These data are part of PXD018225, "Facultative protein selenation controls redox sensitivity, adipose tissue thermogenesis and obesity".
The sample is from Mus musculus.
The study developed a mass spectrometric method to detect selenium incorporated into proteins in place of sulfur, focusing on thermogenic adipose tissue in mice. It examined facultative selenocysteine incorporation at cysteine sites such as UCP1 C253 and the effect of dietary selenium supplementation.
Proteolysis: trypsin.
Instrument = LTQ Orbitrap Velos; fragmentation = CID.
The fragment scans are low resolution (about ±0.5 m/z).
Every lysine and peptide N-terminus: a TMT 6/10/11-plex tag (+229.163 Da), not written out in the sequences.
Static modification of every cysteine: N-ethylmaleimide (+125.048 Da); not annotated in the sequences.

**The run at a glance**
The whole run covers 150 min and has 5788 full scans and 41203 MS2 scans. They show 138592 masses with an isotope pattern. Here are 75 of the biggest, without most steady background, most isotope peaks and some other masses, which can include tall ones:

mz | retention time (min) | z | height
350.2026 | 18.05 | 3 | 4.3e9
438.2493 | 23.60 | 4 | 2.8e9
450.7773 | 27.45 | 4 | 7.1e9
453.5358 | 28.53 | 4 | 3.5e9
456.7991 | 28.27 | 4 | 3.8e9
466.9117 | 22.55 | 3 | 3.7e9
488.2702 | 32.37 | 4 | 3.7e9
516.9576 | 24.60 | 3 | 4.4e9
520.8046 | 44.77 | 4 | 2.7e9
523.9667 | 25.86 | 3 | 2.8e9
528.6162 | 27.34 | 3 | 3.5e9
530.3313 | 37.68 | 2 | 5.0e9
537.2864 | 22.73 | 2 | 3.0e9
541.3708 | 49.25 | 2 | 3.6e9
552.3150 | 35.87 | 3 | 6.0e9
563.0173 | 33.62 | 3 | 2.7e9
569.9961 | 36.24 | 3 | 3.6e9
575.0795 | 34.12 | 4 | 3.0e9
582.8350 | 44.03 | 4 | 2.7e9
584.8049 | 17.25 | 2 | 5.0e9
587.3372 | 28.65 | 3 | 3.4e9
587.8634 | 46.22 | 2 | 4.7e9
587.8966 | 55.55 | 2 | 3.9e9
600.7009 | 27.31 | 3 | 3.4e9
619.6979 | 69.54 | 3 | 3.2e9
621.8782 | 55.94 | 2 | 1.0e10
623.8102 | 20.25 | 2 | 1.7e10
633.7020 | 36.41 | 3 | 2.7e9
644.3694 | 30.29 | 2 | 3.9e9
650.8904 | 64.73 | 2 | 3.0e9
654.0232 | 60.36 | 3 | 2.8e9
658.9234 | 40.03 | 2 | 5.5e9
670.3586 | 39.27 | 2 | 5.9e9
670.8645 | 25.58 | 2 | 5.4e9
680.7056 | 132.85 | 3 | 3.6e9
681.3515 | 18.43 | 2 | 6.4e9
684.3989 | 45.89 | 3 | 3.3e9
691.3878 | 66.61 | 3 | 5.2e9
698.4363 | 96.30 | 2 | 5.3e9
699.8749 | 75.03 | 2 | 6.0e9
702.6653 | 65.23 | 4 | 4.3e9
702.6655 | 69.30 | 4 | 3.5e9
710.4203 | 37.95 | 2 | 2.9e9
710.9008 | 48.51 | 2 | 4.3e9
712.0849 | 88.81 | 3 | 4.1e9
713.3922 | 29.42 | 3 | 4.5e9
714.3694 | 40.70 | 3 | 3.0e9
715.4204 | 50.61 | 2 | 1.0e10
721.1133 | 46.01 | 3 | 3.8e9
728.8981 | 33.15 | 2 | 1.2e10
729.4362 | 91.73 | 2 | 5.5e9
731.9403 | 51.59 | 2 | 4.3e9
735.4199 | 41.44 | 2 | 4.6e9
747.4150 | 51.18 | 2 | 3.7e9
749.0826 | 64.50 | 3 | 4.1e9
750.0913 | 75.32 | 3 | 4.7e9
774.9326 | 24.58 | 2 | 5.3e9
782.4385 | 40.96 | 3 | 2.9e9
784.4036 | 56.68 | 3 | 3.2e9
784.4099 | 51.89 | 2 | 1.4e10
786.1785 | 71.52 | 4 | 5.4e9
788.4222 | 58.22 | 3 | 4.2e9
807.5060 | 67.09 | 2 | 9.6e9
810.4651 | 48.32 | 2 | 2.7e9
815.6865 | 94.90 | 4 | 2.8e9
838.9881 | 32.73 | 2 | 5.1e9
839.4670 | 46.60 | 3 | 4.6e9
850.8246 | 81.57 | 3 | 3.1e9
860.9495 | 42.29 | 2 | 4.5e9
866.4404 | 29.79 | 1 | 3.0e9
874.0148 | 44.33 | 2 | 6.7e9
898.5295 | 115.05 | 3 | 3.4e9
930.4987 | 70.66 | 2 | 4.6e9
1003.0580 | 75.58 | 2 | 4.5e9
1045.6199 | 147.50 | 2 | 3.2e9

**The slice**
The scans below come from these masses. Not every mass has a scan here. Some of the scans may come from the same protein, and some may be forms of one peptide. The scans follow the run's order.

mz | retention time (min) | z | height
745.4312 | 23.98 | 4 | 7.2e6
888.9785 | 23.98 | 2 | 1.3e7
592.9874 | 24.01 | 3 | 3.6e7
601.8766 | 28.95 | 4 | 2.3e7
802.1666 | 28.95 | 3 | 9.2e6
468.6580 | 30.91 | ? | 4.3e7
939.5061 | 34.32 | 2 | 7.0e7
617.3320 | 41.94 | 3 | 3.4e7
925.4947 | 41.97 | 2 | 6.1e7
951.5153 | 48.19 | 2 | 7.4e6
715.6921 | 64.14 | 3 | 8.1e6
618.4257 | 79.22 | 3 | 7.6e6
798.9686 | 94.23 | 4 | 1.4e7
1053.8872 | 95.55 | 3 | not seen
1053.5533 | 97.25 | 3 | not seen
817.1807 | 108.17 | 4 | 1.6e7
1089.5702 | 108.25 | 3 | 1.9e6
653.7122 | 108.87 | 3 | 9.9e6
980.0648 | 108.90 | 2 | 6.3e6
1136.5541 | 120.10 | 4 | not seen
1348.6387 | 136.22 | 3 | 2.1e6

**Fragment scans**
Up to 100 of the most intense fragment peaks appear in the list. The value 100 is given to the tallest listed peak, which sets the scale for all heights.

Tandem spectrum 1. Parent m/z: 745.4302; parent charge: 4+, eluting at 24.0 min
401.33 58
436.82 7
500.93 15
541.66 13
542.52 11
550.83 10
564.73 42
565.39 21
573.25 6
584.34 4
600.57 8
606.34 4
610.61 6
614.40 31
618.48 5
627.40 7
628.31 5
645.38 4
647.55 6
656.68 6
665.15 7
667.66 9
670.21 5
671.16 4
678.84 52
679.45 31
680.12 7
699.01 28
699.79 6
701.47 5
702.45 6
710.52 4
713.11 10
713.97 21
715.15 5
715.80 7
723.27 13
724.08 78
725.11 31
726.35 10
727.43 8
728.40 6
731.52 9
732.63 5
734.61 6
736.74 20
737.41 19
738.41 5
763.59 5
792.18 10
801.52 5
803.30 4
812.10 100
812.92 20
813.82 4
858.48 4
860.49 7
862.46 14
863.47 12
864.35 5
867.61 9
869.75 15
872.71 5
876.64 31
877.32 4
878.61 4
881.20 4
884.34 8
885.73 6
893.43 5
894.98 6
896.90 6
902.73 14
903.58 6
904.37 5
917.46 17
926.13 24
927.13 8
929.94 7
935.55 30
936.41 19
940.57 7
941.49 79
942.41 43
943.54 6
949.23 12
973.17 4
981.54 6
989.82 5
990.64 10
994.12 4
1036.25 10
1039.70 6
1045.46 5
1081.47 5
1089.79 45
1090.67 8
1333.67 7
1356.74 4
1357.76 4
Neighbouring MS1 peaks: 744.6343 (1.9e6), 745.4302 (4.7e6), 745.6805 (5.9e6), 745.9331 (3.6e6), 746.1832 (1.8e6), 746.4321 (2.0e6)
Proposed peptide: VKDAQQVEPEGQEKPSPAVVR, 99%
Peak labels: b3++ 401.33, b5++ 500.93, b6++ 564.73, b7++ 614.40, b8++ 678.84, y11++ 699.01, y12++ 763.59, b10++ 792.18, b3+ 801.52, y13++ 812.10, y14-H2O++ 867.61, b18+++ 869.75, b4+ 872.71, y14++ 876.64, b12++ or y20+++ 884.34, b19+++ 902.73, y15++ 926.13, b20+++ 935.55, b13++ 949.23, y18++ 1089.79, b8+ 1356.74, b8+ isotope 1357.76

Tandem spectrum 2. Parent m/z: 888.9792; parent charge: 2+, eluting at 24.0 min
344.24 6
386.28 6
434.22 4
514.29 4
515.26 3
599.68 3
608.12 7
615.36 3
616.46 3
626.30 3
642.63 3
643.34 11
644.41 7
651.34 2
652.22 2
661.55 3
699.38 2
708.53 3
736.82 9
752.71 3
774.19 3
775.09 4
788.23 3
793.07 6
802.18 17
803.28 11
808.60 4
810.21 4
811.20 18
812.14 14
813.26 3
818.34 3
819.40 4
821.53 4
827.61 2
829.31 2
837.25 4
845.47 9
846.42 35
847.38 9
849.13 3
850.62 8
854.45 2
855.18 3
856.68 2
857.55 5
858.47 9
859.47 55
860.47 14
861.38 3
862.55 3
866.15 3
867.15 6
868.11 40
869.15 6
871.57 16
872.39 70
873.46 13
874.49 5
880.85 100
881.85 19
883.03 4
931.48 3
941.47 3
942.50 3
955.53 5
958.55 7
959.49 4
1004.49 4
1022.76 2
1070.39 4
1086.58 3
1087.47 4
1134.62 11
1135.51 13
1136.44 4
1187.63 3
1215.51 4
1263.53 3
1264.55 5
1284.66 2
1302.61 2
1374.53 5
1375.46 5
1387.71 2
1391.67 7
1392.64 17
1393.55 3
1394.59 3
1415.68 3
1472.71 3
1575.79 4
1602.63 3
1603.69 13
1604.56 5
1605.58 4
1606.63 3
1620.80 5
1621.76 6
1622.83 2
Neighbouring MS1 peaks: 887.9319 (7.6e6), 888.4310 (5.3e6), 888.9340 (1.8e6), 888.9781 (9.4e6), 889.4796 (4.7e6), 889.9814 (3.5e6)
Proposed peptide: RQEMAIQQSLGMR, 99%
Peak labels: b1+ 386.28, b2+ 514.29, a3+ 615.36, b3-NH3+ 626.30, b3+ 643.34, b12++ 802.18, y7+ 819.40, b5+ 845.47, precursor-NH3++ 880.85, b6-NH3+ 941.47, b6+ 958.55, b6+ isotope 959.49, b7+ 1086.58, y10+ 1134.62, y11+ 1263.53, b9-NH3+ 1284.66, y12+ 1391.67

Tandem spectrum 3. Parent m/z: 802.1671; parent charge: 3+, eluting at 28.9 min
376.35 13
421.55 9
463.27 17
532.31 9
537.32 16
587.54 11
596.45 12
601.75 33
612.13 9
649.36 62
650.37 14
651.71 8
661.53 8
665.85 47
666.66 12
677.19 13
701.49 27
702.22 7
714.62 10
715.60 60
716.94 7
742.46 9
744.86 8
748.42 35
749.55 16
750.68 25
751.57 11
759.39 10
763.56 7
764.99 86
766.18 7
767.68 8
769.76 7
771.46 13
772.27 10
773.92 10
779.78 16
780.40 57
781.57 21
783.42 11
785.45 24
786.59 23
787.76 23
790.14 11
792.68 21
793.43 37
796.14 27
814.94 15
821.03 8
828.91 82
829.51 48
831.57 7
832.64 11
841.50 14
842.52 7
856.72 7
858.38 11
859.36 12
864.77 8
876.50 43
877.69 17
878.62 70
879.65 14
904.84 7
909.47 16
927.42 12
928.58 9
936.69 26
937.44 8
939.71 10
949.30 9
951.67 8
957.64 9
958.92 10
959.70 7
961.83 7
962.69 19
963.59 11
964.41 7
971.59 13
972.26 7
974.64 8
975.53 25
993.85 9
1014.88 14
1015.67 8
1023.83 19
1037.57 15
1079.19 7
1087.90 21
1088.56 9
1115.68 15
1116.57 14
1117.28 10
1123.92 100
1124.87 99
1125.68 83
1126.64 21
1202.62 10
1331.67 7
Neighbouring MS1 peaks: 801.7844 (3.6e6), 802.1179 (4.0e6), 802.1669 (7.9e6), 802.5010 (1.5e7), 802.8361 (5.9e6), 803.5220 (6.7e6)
Proposed peptide: KKEEQVVQVWSK, 99%
Peak labels: y1+ 376.35, y2+ 463.27, b1+ 587.54, y8++ 601.75, y3+ 649.36, y3+ isotope 650.37, b5++ 665.85, b6++ 715.60, y4+ 748.42, y4+ isotope 749.55, b7++ 764.99, b8++ 828.91, y5+ 876.50, y5+ isotope 877.69, b9++ 878.62, y11++ 909.47, b10++ 971.59, y6+ 975.53, y8+ or b4+ 1202.62, y9+ 1331.67

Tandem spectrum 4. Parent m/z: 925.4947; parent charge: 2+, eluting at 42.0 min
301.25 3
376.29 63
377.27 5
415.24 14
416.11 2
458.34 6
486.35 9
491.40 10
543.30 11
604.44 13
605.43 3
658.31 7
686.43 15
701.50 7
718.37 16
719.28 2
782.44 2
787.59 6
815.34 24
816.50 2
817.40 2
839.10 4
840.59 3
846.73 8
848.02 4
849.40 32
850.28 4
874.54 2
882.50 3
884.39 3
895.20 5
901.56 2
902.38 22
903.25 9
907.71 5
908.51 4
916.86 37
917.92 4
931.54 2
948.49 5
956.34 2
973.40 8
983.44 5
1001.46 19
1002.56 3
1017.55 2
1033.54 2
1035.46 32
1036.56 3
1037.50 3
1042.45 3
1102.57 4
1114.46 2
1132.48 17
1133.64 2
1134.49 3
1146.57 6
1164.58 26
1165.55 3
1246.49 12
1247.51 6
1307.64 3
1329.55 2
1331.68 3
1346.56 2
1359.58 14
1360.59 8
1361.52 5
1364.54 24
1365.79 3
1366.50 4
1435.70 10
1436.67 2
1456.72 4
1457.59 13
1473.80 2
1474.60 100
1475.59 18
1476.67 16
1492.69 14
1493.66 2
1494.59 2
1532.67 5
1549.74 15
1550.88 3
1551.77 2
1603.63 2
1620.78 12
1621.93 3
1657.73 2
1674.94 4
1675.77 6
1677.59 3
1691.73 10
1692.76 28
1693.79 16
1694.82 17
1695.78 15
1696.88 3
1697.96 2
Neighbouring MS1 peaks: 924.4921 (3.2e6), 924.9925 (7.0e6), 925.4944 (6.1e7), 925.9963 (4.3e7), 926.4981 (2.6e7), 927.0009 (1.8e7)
Proposed peptide: ANAGE(+14.02)ESVMNLDK, 90%
Peak labels: b1+ 301.25, y1+ 376.29, y1+ isotope 377.27, b2+ 415.24, b2+ isotope 416.11, a3+ 458.34, b3+ 486.35, y2+ 491.40, b4+ 543.30, y3+ 604.44, y3+ isotope 605.43, a5+ 658.31, b5+ 686.43, y4+ 718.37, y4+ isotope 719.28, b6+ 815.34, b6+ isotope 816.50, y5+ 849.40, y5+ isotope 850.28, b7-H2O+ 884.39, b7+ 902.38, b7+ isotope 903.25, precursor-H2O++ 916.86, y6+ 948.49, b8-H2O+ 983.44, b8+ 1001.46, b8+ isotope 1002.56, y7-H2O+ 1017.55, y7+ 1035.46, y7+ isotope 1036.56, b9-H2O+ 1114.46, b9+ 1132.48, b9+ isotope 1133.64, y8-H2O+ 1146.57, y8+ 1164.58, y8+ isotope 1165.55, b10+ 1246.49, b10+ isotope 1247.51, y9+ 1307.64, a11+ 1331.68, y10-H2O+ 1346.56, b11+ 1359.58, b11+ isotope 1360.59, y10+ 1364.54, y11+ 1435.70, y11+ isotope 1436.67, b12-H2O+ 1456.72, b12-NH3+ 1457.59, b12+ 1474.60, b12+ isotope 1475.59, y12-NH3+ 1532.67, y12+ 1549.74, y12+ isotope 1550.88

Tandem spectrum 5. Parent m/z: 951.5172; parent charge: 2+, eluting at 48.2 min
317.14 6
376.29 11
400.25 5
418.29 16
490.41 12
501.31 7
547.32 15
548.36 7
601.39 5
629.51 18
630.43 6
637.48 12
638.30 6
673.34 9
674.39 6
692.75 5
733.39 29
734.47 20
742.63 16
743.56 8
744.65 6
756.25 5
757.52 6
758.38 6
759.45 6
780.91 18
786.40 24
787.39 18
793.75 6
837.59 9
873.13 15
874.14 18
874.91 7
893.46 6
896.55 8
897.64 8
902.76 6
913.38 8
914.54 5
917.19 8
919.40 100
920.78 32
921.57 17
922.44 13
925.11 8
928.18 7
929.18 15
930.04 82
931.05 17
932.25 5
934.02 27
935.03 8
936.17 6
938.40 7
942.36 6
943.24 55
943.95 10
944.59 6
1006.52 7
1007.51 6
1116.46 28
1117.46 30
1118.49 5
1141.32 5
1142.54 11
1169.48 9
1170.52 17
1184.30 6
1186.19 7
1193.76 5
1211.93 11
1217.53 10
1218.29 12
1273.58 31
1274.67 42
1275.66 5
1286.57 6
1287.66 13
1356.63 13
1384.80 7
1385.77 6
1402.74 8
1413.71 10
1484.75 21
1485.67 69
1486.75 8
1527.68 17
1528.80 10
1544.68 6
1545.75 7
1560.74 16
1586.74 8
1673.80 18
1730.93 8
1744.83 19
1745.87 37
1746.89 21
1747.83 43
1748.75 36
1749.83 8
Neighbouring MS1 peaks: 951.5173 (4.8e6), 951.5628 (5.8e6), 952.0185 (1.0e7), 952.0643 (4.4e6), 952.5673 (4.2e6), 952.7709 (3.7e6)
Proposed peptide: STPTGLYGYWGNK, 99%
Peak labels: b1+ 317.14, y1+ 376.29, b2-H2O+ 400.25, b2+ 418.29, y2+ 490.41, y3+ 547.32, y3+ isotope 548.36, b5+ 673.34, y4+ 733.39, a6+ 758.38, b6+ 786.40, y5+ 896.55, b8+ 1006.52, y7+ 1116.46, b9+ 1169.48, y9+ 1286.57, y11+ 1484.75

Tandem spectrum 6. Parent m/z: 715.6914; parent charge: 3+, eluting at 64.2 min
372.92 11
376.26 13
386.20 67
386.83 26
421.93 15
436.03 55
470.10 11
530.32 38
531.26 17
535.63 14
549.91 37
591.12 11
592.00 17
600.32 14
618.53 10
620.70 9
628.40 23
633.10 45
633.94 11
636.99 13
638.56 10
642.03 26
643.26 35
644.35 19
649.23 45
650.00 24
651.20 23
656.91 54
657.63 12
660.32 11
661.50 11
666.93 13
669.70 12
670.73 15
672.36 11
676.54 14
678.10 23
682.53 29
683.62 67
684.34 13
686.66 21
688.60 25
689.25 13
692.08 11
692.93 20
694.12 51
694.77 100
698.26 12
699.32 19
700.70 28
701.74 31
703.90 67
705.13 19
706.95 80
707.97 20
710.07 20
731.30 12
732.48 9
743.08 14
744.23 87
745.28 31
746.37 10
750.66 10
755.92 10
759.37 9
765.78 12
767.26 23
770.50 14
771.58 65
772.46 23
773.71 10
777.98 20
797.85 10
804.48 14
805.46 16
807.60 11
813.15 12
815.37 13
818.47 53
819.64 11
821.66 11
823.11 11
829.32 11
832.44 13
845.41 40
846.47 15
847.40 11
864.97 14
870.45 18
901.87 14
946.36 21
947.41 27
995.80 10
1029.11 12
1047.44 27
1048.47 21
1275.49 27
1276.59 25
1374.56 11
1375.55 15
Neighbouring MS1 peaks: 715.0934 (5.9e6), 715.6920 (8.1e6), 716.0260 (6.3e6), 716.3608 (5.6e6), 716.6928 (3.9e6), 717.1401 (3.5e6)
Proposed peptide: YHIQVCTTTPCMLR, 99%
Peak labels: b4++ 386.20, b5++ 436.03, b2+ 530.32, b2+ isotope 531.26, b6++ 549.91, b7++ 600.32, y9++ 638.56, b3+ 643.26, b3+ isotope 644.35, b9++ 701.74, y5+ 744.23, y5+ isotope 745.28, b4+ 771.58, b4+ isotope 772.46, y6+ 845.41, y6+ isotope 846.47, b5+ 870.45, y7+ 946.36, y8+ 1047.44, y8+ isotope 1048.47, y9+ 1275.49, y9+ isotope 1276.59, y10+ 1374.56

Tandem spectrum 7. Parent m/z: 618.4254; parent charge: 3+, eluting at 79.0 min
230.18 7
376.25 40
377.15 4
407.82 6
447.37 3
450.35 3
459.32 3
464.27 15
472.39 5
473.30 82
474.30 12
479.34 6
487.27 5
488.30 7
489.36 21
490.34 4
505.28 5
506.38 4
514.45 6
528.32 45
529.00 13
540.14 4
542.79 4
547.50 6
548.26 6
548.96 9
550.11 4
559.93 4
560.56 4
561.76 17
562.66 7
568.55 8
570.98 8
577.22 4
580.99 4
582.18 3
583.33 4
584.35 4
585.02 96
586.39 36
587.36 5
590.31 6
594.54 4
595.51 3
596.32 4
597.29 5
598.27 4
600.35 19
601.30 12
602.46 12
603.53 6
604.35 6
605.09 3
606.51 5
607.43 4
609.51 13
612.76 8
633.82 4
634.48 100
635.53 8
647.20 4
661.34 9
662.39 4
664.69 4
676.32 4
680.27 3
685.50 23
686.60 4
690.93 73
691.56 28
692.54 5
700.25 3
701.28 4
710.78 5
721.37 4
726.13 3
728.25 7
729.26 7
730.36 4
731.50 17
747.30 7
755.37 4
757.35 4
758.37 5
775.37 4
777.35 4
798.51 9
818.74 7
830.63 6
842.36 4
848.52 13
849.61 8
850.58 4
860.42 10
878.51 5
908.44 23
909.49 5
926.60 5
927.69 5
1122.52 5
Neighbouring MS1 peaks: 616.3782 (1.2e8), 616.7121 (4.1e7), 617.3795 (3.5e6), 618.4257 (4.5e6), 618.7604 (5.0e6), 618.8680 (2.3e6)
Proposed peptide: KGGLLQLVLPK, 99%
Peak labels: y1+ 376.25, y1+ isotope 377.15, b5++ or y6++ 464.27, y2+ 473.30, y2+ isotope 474.30, b6++ 528.32, b7++ 585.02, y3+ 586.39, precursor-H2O+++ 612.76, y4+ 685.50, y4+ isotope 686.60, b9++ 690.93, y5+ 798.51, y6+ 926.60, b5+ 927.69

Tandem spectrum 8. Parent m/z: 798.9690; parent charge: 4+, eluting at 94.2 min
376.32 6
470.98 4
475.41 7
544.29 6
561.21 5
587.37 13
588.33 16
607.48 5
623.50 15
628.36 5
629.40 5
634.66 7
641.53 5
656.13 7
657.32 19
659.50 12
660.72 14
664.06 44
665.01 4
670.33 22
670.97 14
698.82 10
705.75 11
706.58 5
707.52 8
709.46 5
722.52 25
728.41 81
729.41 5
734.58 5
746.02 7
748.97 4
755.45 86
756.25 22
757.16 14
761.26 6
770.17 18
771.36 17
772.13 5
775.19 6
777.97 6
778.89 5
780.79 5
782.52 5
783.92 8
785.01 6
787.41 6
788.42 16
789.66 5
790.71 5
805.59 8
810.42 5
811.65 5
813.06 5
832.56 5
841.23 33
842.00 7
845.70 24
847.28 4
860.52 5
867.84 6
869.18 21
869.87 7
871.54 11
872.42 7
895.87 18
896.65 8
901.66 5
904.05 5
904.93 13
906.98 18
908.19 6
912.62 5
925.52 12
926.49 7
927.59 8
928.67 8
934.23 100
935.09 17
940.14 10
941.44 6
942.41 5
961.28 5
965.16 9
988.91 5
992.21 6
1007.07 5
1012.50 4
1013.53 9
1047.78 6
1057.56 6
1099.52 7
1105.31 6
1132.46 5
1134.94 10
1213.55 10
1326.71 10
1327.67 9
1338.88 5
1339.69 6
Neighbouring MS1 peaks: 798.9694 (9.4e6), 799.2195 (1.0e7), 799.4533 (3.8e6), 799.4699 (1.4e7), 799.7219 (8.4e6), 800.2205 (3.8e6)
Proposed peptide: ALTLQDLDNIWAAQAGKHEAIVK, 99%
Peak labels: y1+ 376.32, y2+ 475.41, y3+ 588.33, b4+ 628.36, y4+ 659.50, y14+++ 660.72, b10++ 664.06, y8++ 670.33, y15+++ 698.82, a5+ 728.41, y10++ 770.17, y5+ 788.42, y11++ 805.59, y12++ 841.23, b19+++ 845.70, b20+++ 869.18, b6+ 871.54, b6+ isotope 872.42, b21+++ 906.98, y6+ 925.52, y6+ isotope 926.49, y13++ 934.23, b22+++ 940.14, y22+++ 965.16, b8+ 1099.52, b17++ 1134.94, b9+ 1213.55, b10+ 1326.71, b10+ isotope 1327.67

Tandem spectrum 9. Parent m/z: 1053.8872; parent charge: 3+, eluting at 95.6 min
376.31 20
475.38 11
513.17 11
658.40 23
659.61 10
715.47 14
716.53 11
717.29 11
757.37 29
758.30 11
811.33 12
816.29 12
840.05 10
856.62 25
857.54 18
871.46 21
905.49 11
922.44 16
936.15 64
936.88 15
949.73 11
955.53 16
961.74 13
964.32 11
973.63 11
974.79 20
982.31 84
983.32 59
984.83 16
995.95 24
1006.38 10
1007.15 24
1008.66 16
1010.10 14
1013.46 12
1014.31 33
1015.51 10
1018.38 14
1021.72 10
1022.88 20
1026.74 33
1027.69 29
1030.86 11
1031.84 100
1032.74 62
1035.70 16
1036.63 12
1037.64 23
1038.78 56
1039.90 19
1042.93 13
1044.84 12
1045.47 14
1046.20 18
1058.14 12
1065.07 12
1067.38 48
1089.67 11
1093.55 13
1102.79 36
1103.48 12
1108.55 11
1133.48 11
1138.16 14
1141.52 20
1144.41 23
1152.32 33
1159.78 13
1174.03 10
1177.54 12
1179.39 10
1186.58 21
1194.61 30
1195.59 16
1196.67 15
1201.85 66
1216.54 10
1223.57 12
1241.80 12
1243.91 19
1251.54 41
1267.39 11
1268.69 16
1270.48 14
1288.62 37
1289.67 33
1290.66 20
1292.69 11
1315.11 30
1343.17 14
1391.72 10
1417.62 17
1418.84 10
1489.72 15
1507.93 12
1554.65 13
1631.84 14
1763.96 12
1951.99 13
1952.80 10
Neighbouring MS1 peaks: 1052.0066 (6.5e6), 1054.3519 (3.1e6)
Proposed peptide: VSDAISTQ(+0.98)YPVVDHEFDAVVVGAGGAGLR, 35%
Peak labels: y8+ 658.40, b5+ 715.47, y9+ 757.37, y9+ isotope 758.30, y10+ 856.62, b15++ 936.88, y11+ 955.53, y12-H2O+ 1008.66, b16++ 1010.10, y12+ 1026.74, b17++ 1067.38, b18++ 1102.79, y13+ 1141.52, b19++ 1152.32, b20++ 1201.85, y24++ 1223.57, b21++ 1251.54, y14+ 1288.62, y14+ isotope 1289.67, b10+ 1292.69, b11+ 1391.72, y15+ 1417.62

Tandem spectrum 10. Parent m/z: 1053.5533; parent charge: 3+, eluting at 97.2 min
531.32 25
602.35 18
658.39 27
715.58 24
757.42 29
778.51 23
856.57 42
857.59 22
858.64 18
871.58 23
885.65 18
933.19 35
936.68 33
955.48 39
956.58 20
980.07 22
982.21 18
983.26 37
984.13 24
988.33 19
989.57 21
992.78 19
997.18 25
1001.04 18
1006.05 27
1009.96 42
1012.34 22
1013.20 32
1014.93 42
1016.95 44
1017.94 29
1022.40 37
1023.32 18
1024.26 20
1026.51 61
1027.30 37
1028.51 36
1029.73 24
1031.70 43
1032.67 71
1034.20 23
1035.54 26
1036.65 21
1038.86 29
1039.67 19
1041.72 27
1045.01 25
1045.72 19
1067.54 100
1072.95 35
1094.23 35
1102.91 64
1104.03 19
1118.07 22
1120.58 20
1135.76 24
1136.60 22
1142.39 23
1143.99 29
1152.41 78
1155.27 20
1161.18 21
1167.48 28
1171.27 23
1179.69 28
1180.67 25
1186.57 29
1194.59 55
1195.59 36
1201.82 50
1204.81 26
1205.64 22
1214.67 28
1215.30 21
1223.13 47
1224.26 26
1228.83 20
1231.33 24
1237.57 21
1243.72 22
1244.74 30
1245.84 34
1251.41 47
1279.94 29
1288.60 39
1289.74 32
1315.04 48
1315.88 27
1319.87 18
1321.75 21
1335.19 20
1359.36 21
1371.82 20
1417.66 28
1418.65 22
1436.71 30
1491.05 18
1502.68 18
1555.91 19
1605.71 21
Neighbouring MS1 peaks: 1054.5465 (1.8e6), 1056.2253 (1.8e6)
Proposed peptide: VSDAISTQYPVVDHEFDAVVVGAGGAGLR, 99%
Peak labels: b3+ 531.32, b4+ 602.35, y8+ 658.39, y9+ 757.42, y10+ 856.57, y10+ isotope 857.59, b14++ 871.58, y11+ 955.48, y11+ isotope 956.58, y20++ 983.26, b16++ 1009.96, y12+ 1026.51, b18++ 1102.91, b19++ 1152.41, b9+ 1194.59, b9+ isotope 1195.59, b20++ 1201.82, b21++ 1251.41, b22++ 1279.94, y14+ 1288.60, y14+ isotope 1289.74, b23++ or y26++ 1315.04, y15+ 1417.66, y15+ isotope 1418.65, b27++ 1436.71

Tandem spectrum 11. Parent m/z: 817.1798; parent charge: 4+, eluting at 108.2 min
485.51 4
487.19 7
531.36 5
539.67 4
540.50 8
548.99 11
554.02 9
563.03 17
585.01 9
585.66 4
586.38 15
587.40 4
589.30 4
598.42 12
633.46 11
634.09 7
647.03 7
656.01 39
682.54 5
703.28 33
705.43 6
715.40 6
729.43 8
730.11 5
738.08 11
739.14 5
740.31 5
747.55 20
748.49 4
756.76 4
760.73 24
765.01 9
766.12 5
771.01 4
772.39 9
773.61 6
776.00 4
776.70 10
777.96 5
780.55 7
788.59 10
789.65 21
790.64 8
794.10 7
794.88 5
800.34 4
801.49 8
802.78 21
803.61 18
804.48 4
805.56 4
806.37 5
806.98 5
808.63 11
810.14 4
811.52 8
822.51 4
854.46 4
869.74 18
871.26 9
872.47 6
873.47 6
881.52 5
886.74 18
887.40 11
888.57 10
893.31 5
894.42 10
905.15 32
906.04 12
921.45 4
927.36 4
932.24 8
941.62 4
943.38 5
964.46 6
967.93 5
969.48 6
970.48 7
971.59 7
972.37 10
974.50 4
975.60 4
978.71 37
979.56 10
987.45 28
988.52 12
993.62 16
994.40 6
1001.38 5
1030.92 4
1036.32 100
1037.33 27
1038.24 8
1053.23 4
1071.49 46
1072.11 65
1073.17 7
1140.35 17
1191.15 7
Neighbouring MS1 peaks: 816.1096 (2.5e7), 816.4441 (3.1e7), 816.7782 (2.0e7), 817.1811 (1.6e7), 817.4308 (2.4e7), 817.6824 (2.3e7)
Proposed peptide: AWVWNTHADFADECPKPELLAIR, 99%
Peak labels: b2+ 487.19, b7++ 563.03, y8++ 585.01, b3+ 586.38, b3+ isotope 587.40, b8++ 598.42, y9++ 633.46, b9++ 656.01, y10++ 747.55, y17+++ 760.73, b11++ 765.01, b4+ 772.39, y7+ 811.52, y12++ 869.74, b13++ 887.40, y20+++ or b18+++ 894.42, y13++ 905.15, y14++ 978.71, b6+ 987.45, b6+ isotope 988.52, y15++ 1036.32, y16++ 1071.49, y17++ 1140.35

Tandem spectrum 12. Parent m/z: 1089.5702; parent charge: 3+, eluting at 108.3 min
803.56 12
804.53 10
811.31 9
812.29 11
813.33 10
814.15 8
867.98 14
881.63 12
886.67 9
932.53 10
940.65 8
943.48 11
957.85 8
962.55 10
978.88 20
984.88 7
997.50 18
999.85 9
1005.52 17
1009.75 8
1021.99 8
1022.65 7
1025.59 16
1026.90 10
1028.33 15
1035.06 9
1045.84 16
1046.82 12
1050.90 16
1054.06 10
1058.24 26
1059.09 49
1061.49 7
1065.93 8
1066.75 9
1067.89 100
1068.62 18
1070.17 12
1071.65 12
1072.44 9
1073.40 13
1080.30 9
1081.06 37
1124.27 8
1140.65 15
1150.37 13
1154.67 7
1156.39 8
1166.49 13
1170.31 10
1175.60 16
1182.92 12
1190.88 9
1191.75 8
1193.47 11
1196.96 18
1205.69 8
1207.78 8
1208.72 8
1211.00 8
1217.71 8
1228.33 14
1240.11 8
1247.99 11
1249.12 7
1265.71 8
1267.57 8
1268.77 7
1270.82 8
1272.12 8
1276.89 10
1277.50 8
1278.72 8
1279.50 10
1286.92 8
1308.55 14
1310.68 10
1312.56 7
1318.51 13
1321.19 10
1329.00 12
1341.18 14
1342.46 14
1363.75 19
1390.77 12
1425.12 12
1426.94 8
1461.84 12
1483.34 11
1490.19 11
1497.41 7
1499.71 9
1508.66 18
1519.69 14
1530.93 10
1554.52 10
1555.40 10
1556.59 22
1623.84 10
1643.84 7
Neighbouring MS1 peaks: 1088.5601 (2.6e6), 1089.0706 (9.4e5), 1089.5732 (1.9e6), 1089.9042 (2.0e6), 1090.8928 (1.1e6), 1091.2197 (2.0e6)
Proposed peptide: AWVWNTHADFADECPKPELLAIR as its M+1 isotope, 90%
Peak labels: y11++ 812.29, y16++ 1071.65, y18++ 1190.88, b16++ 1228.33, y9+ 1265.71, b17++ 1276.89, b9+ 1310.68, y22++ 1483.34, b12+ 1643.84

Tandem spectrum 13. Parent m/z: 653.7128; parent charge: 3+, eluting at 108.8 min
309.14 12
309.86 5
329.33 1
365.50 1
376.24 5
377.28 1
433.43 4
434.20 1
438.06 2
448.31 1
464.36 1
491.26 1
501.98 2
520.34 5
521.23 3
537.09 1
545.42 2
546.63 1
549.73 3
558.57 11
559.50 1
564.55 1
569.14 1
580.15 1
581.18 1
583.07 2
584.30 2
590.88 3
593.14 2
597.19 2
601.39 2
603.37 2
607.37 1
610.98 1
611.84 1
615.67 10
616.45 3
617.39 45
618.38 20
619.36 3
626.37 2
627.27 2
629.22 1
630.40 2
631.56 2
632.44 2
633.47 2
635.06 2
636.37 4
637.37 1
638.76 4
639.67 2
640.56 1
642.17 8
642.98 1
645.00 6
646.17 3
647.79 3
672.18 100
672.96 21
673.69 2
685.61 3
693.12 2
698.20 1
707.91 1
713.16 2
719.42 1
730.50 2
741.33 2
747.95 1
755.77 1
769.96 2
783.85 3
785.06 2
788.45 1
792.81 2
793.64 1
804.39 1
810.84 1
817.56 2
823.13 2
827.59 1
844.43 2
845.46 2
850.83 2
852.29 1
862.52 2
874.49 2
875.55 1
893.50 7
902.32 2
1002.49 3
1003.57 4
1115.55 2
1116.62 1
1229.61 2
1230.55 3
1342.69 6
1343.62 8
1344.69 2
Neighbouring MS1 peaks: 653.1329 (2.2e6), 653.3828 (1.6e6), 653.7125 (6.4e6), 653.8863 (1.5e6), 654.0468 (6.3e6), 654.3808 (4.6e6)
Proposed peptide: VLGFCQLNLPSGK, 99%
Peak labels: y4++ 309.14, y1+ 376.24, y1+ isotope 377.28, y2+ 433.43, b6++ 501.98, y3+ 520.34, b7++ 558.57, b8++ 615.67, y4+ 617.39, y4+ isotope 618.38, b9++ 672.18, y5+ 730.50, b6+ 1002.49, b8+ 1229.61, b9+ 1342.69

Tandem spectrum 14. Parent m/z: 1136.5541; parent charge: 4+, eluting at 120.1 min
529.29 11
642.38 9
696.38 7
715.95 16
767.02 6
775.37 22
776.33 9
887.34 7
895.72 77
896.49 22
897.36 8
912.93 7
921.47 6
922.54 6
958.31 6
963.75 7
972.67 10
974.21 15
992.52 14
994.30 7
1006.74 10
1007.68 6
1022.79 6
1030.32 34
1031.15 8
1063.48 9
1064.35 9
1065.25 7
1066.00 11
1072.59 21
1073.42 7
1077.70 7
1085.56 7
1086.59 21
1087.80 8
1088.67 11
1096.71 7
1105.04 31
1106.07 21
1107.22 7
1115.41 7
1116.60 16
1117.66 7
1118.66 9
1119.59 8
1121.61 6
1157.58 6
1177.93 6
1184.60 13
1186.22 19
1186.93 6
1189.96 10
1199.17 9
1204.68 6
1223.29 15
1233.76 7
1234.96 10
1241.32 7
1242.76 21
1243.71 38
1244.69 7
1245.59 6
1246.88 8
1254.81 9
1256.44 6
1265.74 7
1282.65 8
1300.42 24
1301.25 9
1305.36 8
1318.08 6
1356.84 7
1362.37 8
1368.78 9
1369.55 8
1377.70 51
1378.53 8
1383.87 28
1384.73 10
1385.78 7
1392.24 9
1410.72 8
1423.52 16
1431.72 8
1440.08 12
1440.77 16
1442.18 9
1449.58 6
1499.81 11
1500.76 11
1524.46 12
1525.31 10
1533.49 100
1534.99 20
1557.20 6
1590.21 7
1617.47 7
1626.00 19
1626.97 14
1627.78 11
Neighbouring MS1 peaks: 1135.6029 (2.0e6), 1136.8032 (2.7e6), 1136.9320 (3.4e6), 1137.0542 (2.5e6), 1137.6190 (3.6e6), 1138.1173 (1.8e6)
Proposed peptide: SNTGGQAFPQCVFDHWQILPGDPFDNSSRPSQVVAETR as its M+1 isotope, 45% or SN(+0.98)TGGQAFPQCVFDHWQILPGDPFDNSSRPSQVVAETR, 5%
Peak labels (best match): y13++ 715.95, y16++ 895.72, b15++ 972.67, b8+ 992.52, y19++ 1030.32, b9-NH3+ 1072.59, b9-NH3+ isotope 1073.42, y20++ 1086.59, b18++ or b29+++ 1186.22, b19++ 1242.76, y23++ 1300.42

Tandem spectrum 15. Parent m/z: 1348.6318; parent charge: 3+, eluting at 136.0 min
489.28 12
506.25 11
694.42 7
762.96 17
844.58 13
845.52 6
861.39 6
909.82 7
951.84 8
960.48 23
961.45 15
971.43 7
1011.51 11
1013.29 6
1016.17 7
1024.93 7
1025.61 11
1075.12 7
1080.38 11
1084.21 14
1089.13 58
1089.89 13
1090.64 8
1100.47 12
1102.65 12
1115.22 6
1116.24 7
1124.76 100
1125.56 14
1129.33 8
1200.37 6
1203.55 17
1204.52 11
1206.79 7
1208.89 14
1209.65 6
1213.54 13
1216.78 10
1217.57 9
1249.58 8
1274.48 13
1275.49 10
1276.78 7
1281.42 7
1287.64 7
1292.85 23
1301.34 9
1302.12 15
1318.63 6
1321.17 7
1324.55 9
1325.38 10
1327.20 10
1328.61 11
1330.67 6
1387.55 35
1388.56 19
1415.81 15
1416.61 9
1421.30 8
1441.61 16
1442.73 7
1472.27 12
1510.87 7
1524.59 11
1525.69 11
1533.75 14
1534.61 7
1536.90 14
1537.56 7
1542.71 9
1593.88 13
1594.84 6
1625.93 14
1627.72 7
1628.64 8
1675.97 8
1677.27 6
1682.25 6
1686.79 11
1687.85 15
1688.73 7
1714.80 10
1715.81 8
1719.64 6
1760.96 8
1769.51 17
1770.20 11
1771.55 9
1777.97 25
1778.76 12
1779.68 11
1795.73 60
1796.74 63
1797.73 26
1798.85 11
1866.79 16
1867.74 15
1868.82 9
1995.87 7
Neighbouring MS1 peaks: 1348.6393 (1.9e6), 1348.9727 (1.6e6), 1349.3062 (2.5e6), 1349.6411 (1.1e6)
Proposed peptide: GSDWLGDQDAIHYMTEQ(+0.98)APASVVELENYGMPFSR, 75% or GSDWLGDQDAIHYMTEQAPASVVELENYGMPFSR as its M+1 isotope, 5%
Peak labels (best match): b3+ 489.28, y4+ 506.25, y6+ 694.42, b12++ 762.96, b13++ 844.58, b14++ 909.82, b7+ or b15++ 960.48, y8+ 971.43, b16++ 1024.93, b17++ 1089.13, y9+ 1100.47, b18++ 1124.76, b9+ 1203.55, b9+ isotope 1204.52, b20++ 1208.89, y10+ 1213.54, b10+ 1274.48, b10+ isotope 1275.49, b22++ 1302.12, y11-H2O+ 1324.55, b11+ 1387.55, b11+ isotope 1388.56, y25++ 1421.30, y12+ 1441.61, y12+ isotope 1442.73, b12+ 1524.59, b12+ isotope 1525.69, y27-H2O++ 1533.75, y27++ 1542.71, y14+ 1627.72, y29++ 1628.64, b28++ 1675.97, b13+ 1687.85, b13+ isotope 1688.73, b30-H2O++ 1760.96, y16+ 1795.73, y16+ isotope 1796.74, y17+ 1866.79, y17+ isotope 1867.74, y18+ 1995.87

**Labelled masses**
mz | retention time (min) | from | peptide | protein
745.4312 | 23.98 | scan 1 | VKDAQQVEPEGQEKPSPAVVR | Prrc2c
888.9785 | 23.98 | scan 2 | RQEMAIQQSLGMR | Ccdc80
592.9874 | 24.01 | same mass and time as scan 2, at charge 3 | RQEMAIQQSLGMR | Ccdc80
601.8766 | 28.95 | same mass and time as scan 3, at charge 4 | KKEEQVVQVWSK | Prrc2c
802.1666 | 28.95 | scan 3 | KKEEQVVQVWSK | Prrc2c
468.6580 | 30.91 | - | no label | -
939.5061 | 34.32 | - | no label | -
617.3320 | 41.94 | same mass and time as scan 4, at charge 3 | ANAGE(+14.02)ESVMNLDK | Sdha
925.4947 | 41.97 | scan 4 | ANAGE(+14.02)ESVMNLDK | Sdha
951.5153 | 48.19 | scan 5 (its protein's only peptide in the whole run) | STPTGLYGYWGNK | Inpp5k (rests on one peptide)
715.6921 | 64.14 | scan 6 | YHIQVCTTTPCMLR | Ndufv2
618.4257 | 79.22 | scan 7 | KGGLLQLVLPK | Usp19
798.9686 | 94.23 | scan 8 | ALTLQDLDNIWAAQAGKHEAIVK | Usp9x
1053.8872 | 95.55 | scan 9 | VSDAISTQ(+0.98)YPVVDHEFDAVVVGAGGAGLR (only a guess) | Sdha, if the peptide is right
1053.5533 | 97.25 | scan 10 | VSDAISTQYPVVDHEFDAVVVGAGGAGLR | Sdha
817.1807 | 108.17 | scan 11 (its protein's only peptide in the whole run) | AWVWNTHADFADECPKPELLAIR | Ranbp1 (rests on one peptide)
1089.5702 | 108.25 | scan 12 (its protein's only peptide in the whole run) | AWVWNTHADFADECPKPELLAIR as its M+1 isotope | Ranbp1 (rests on one peptide)
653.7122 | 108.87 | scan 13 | VLGFCQLNLPSGK | Atp1a2
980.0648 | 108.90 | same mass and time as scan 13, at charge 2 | VLGFCQLNLPSGK | Atp1a2
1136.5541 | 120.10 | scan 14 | SNTGGQAFPQCVFDHWQILPGDPFDNSSRPSQVVAETR as its M+1 isotope (only a guess) | Eef2, if the peptide is right
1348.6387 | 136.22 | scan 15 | GSDWLGDQDAIHYMTEQ(+0.98)APASVVELENYGMPFSR (uncertain) | Sdha, if the peptide is right

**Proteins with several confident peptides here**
- Scans 1 and 3: 2 peptides of Protein PRRC2C (Prrc2c, Q3TLH4). These scans cover residues 1673-1684 and 2080-2100 of its 2846 residues.
- Scans 4 and 10: 2 peptides of Succinate dehydrogenase [ubiquinone] flavoprotein subunit, mitochondrial (Sdha, Q8K2B3). These scans cover residues 47-75 and 486-498 of its 664 residues. Scans 9 and 15 may belong here too.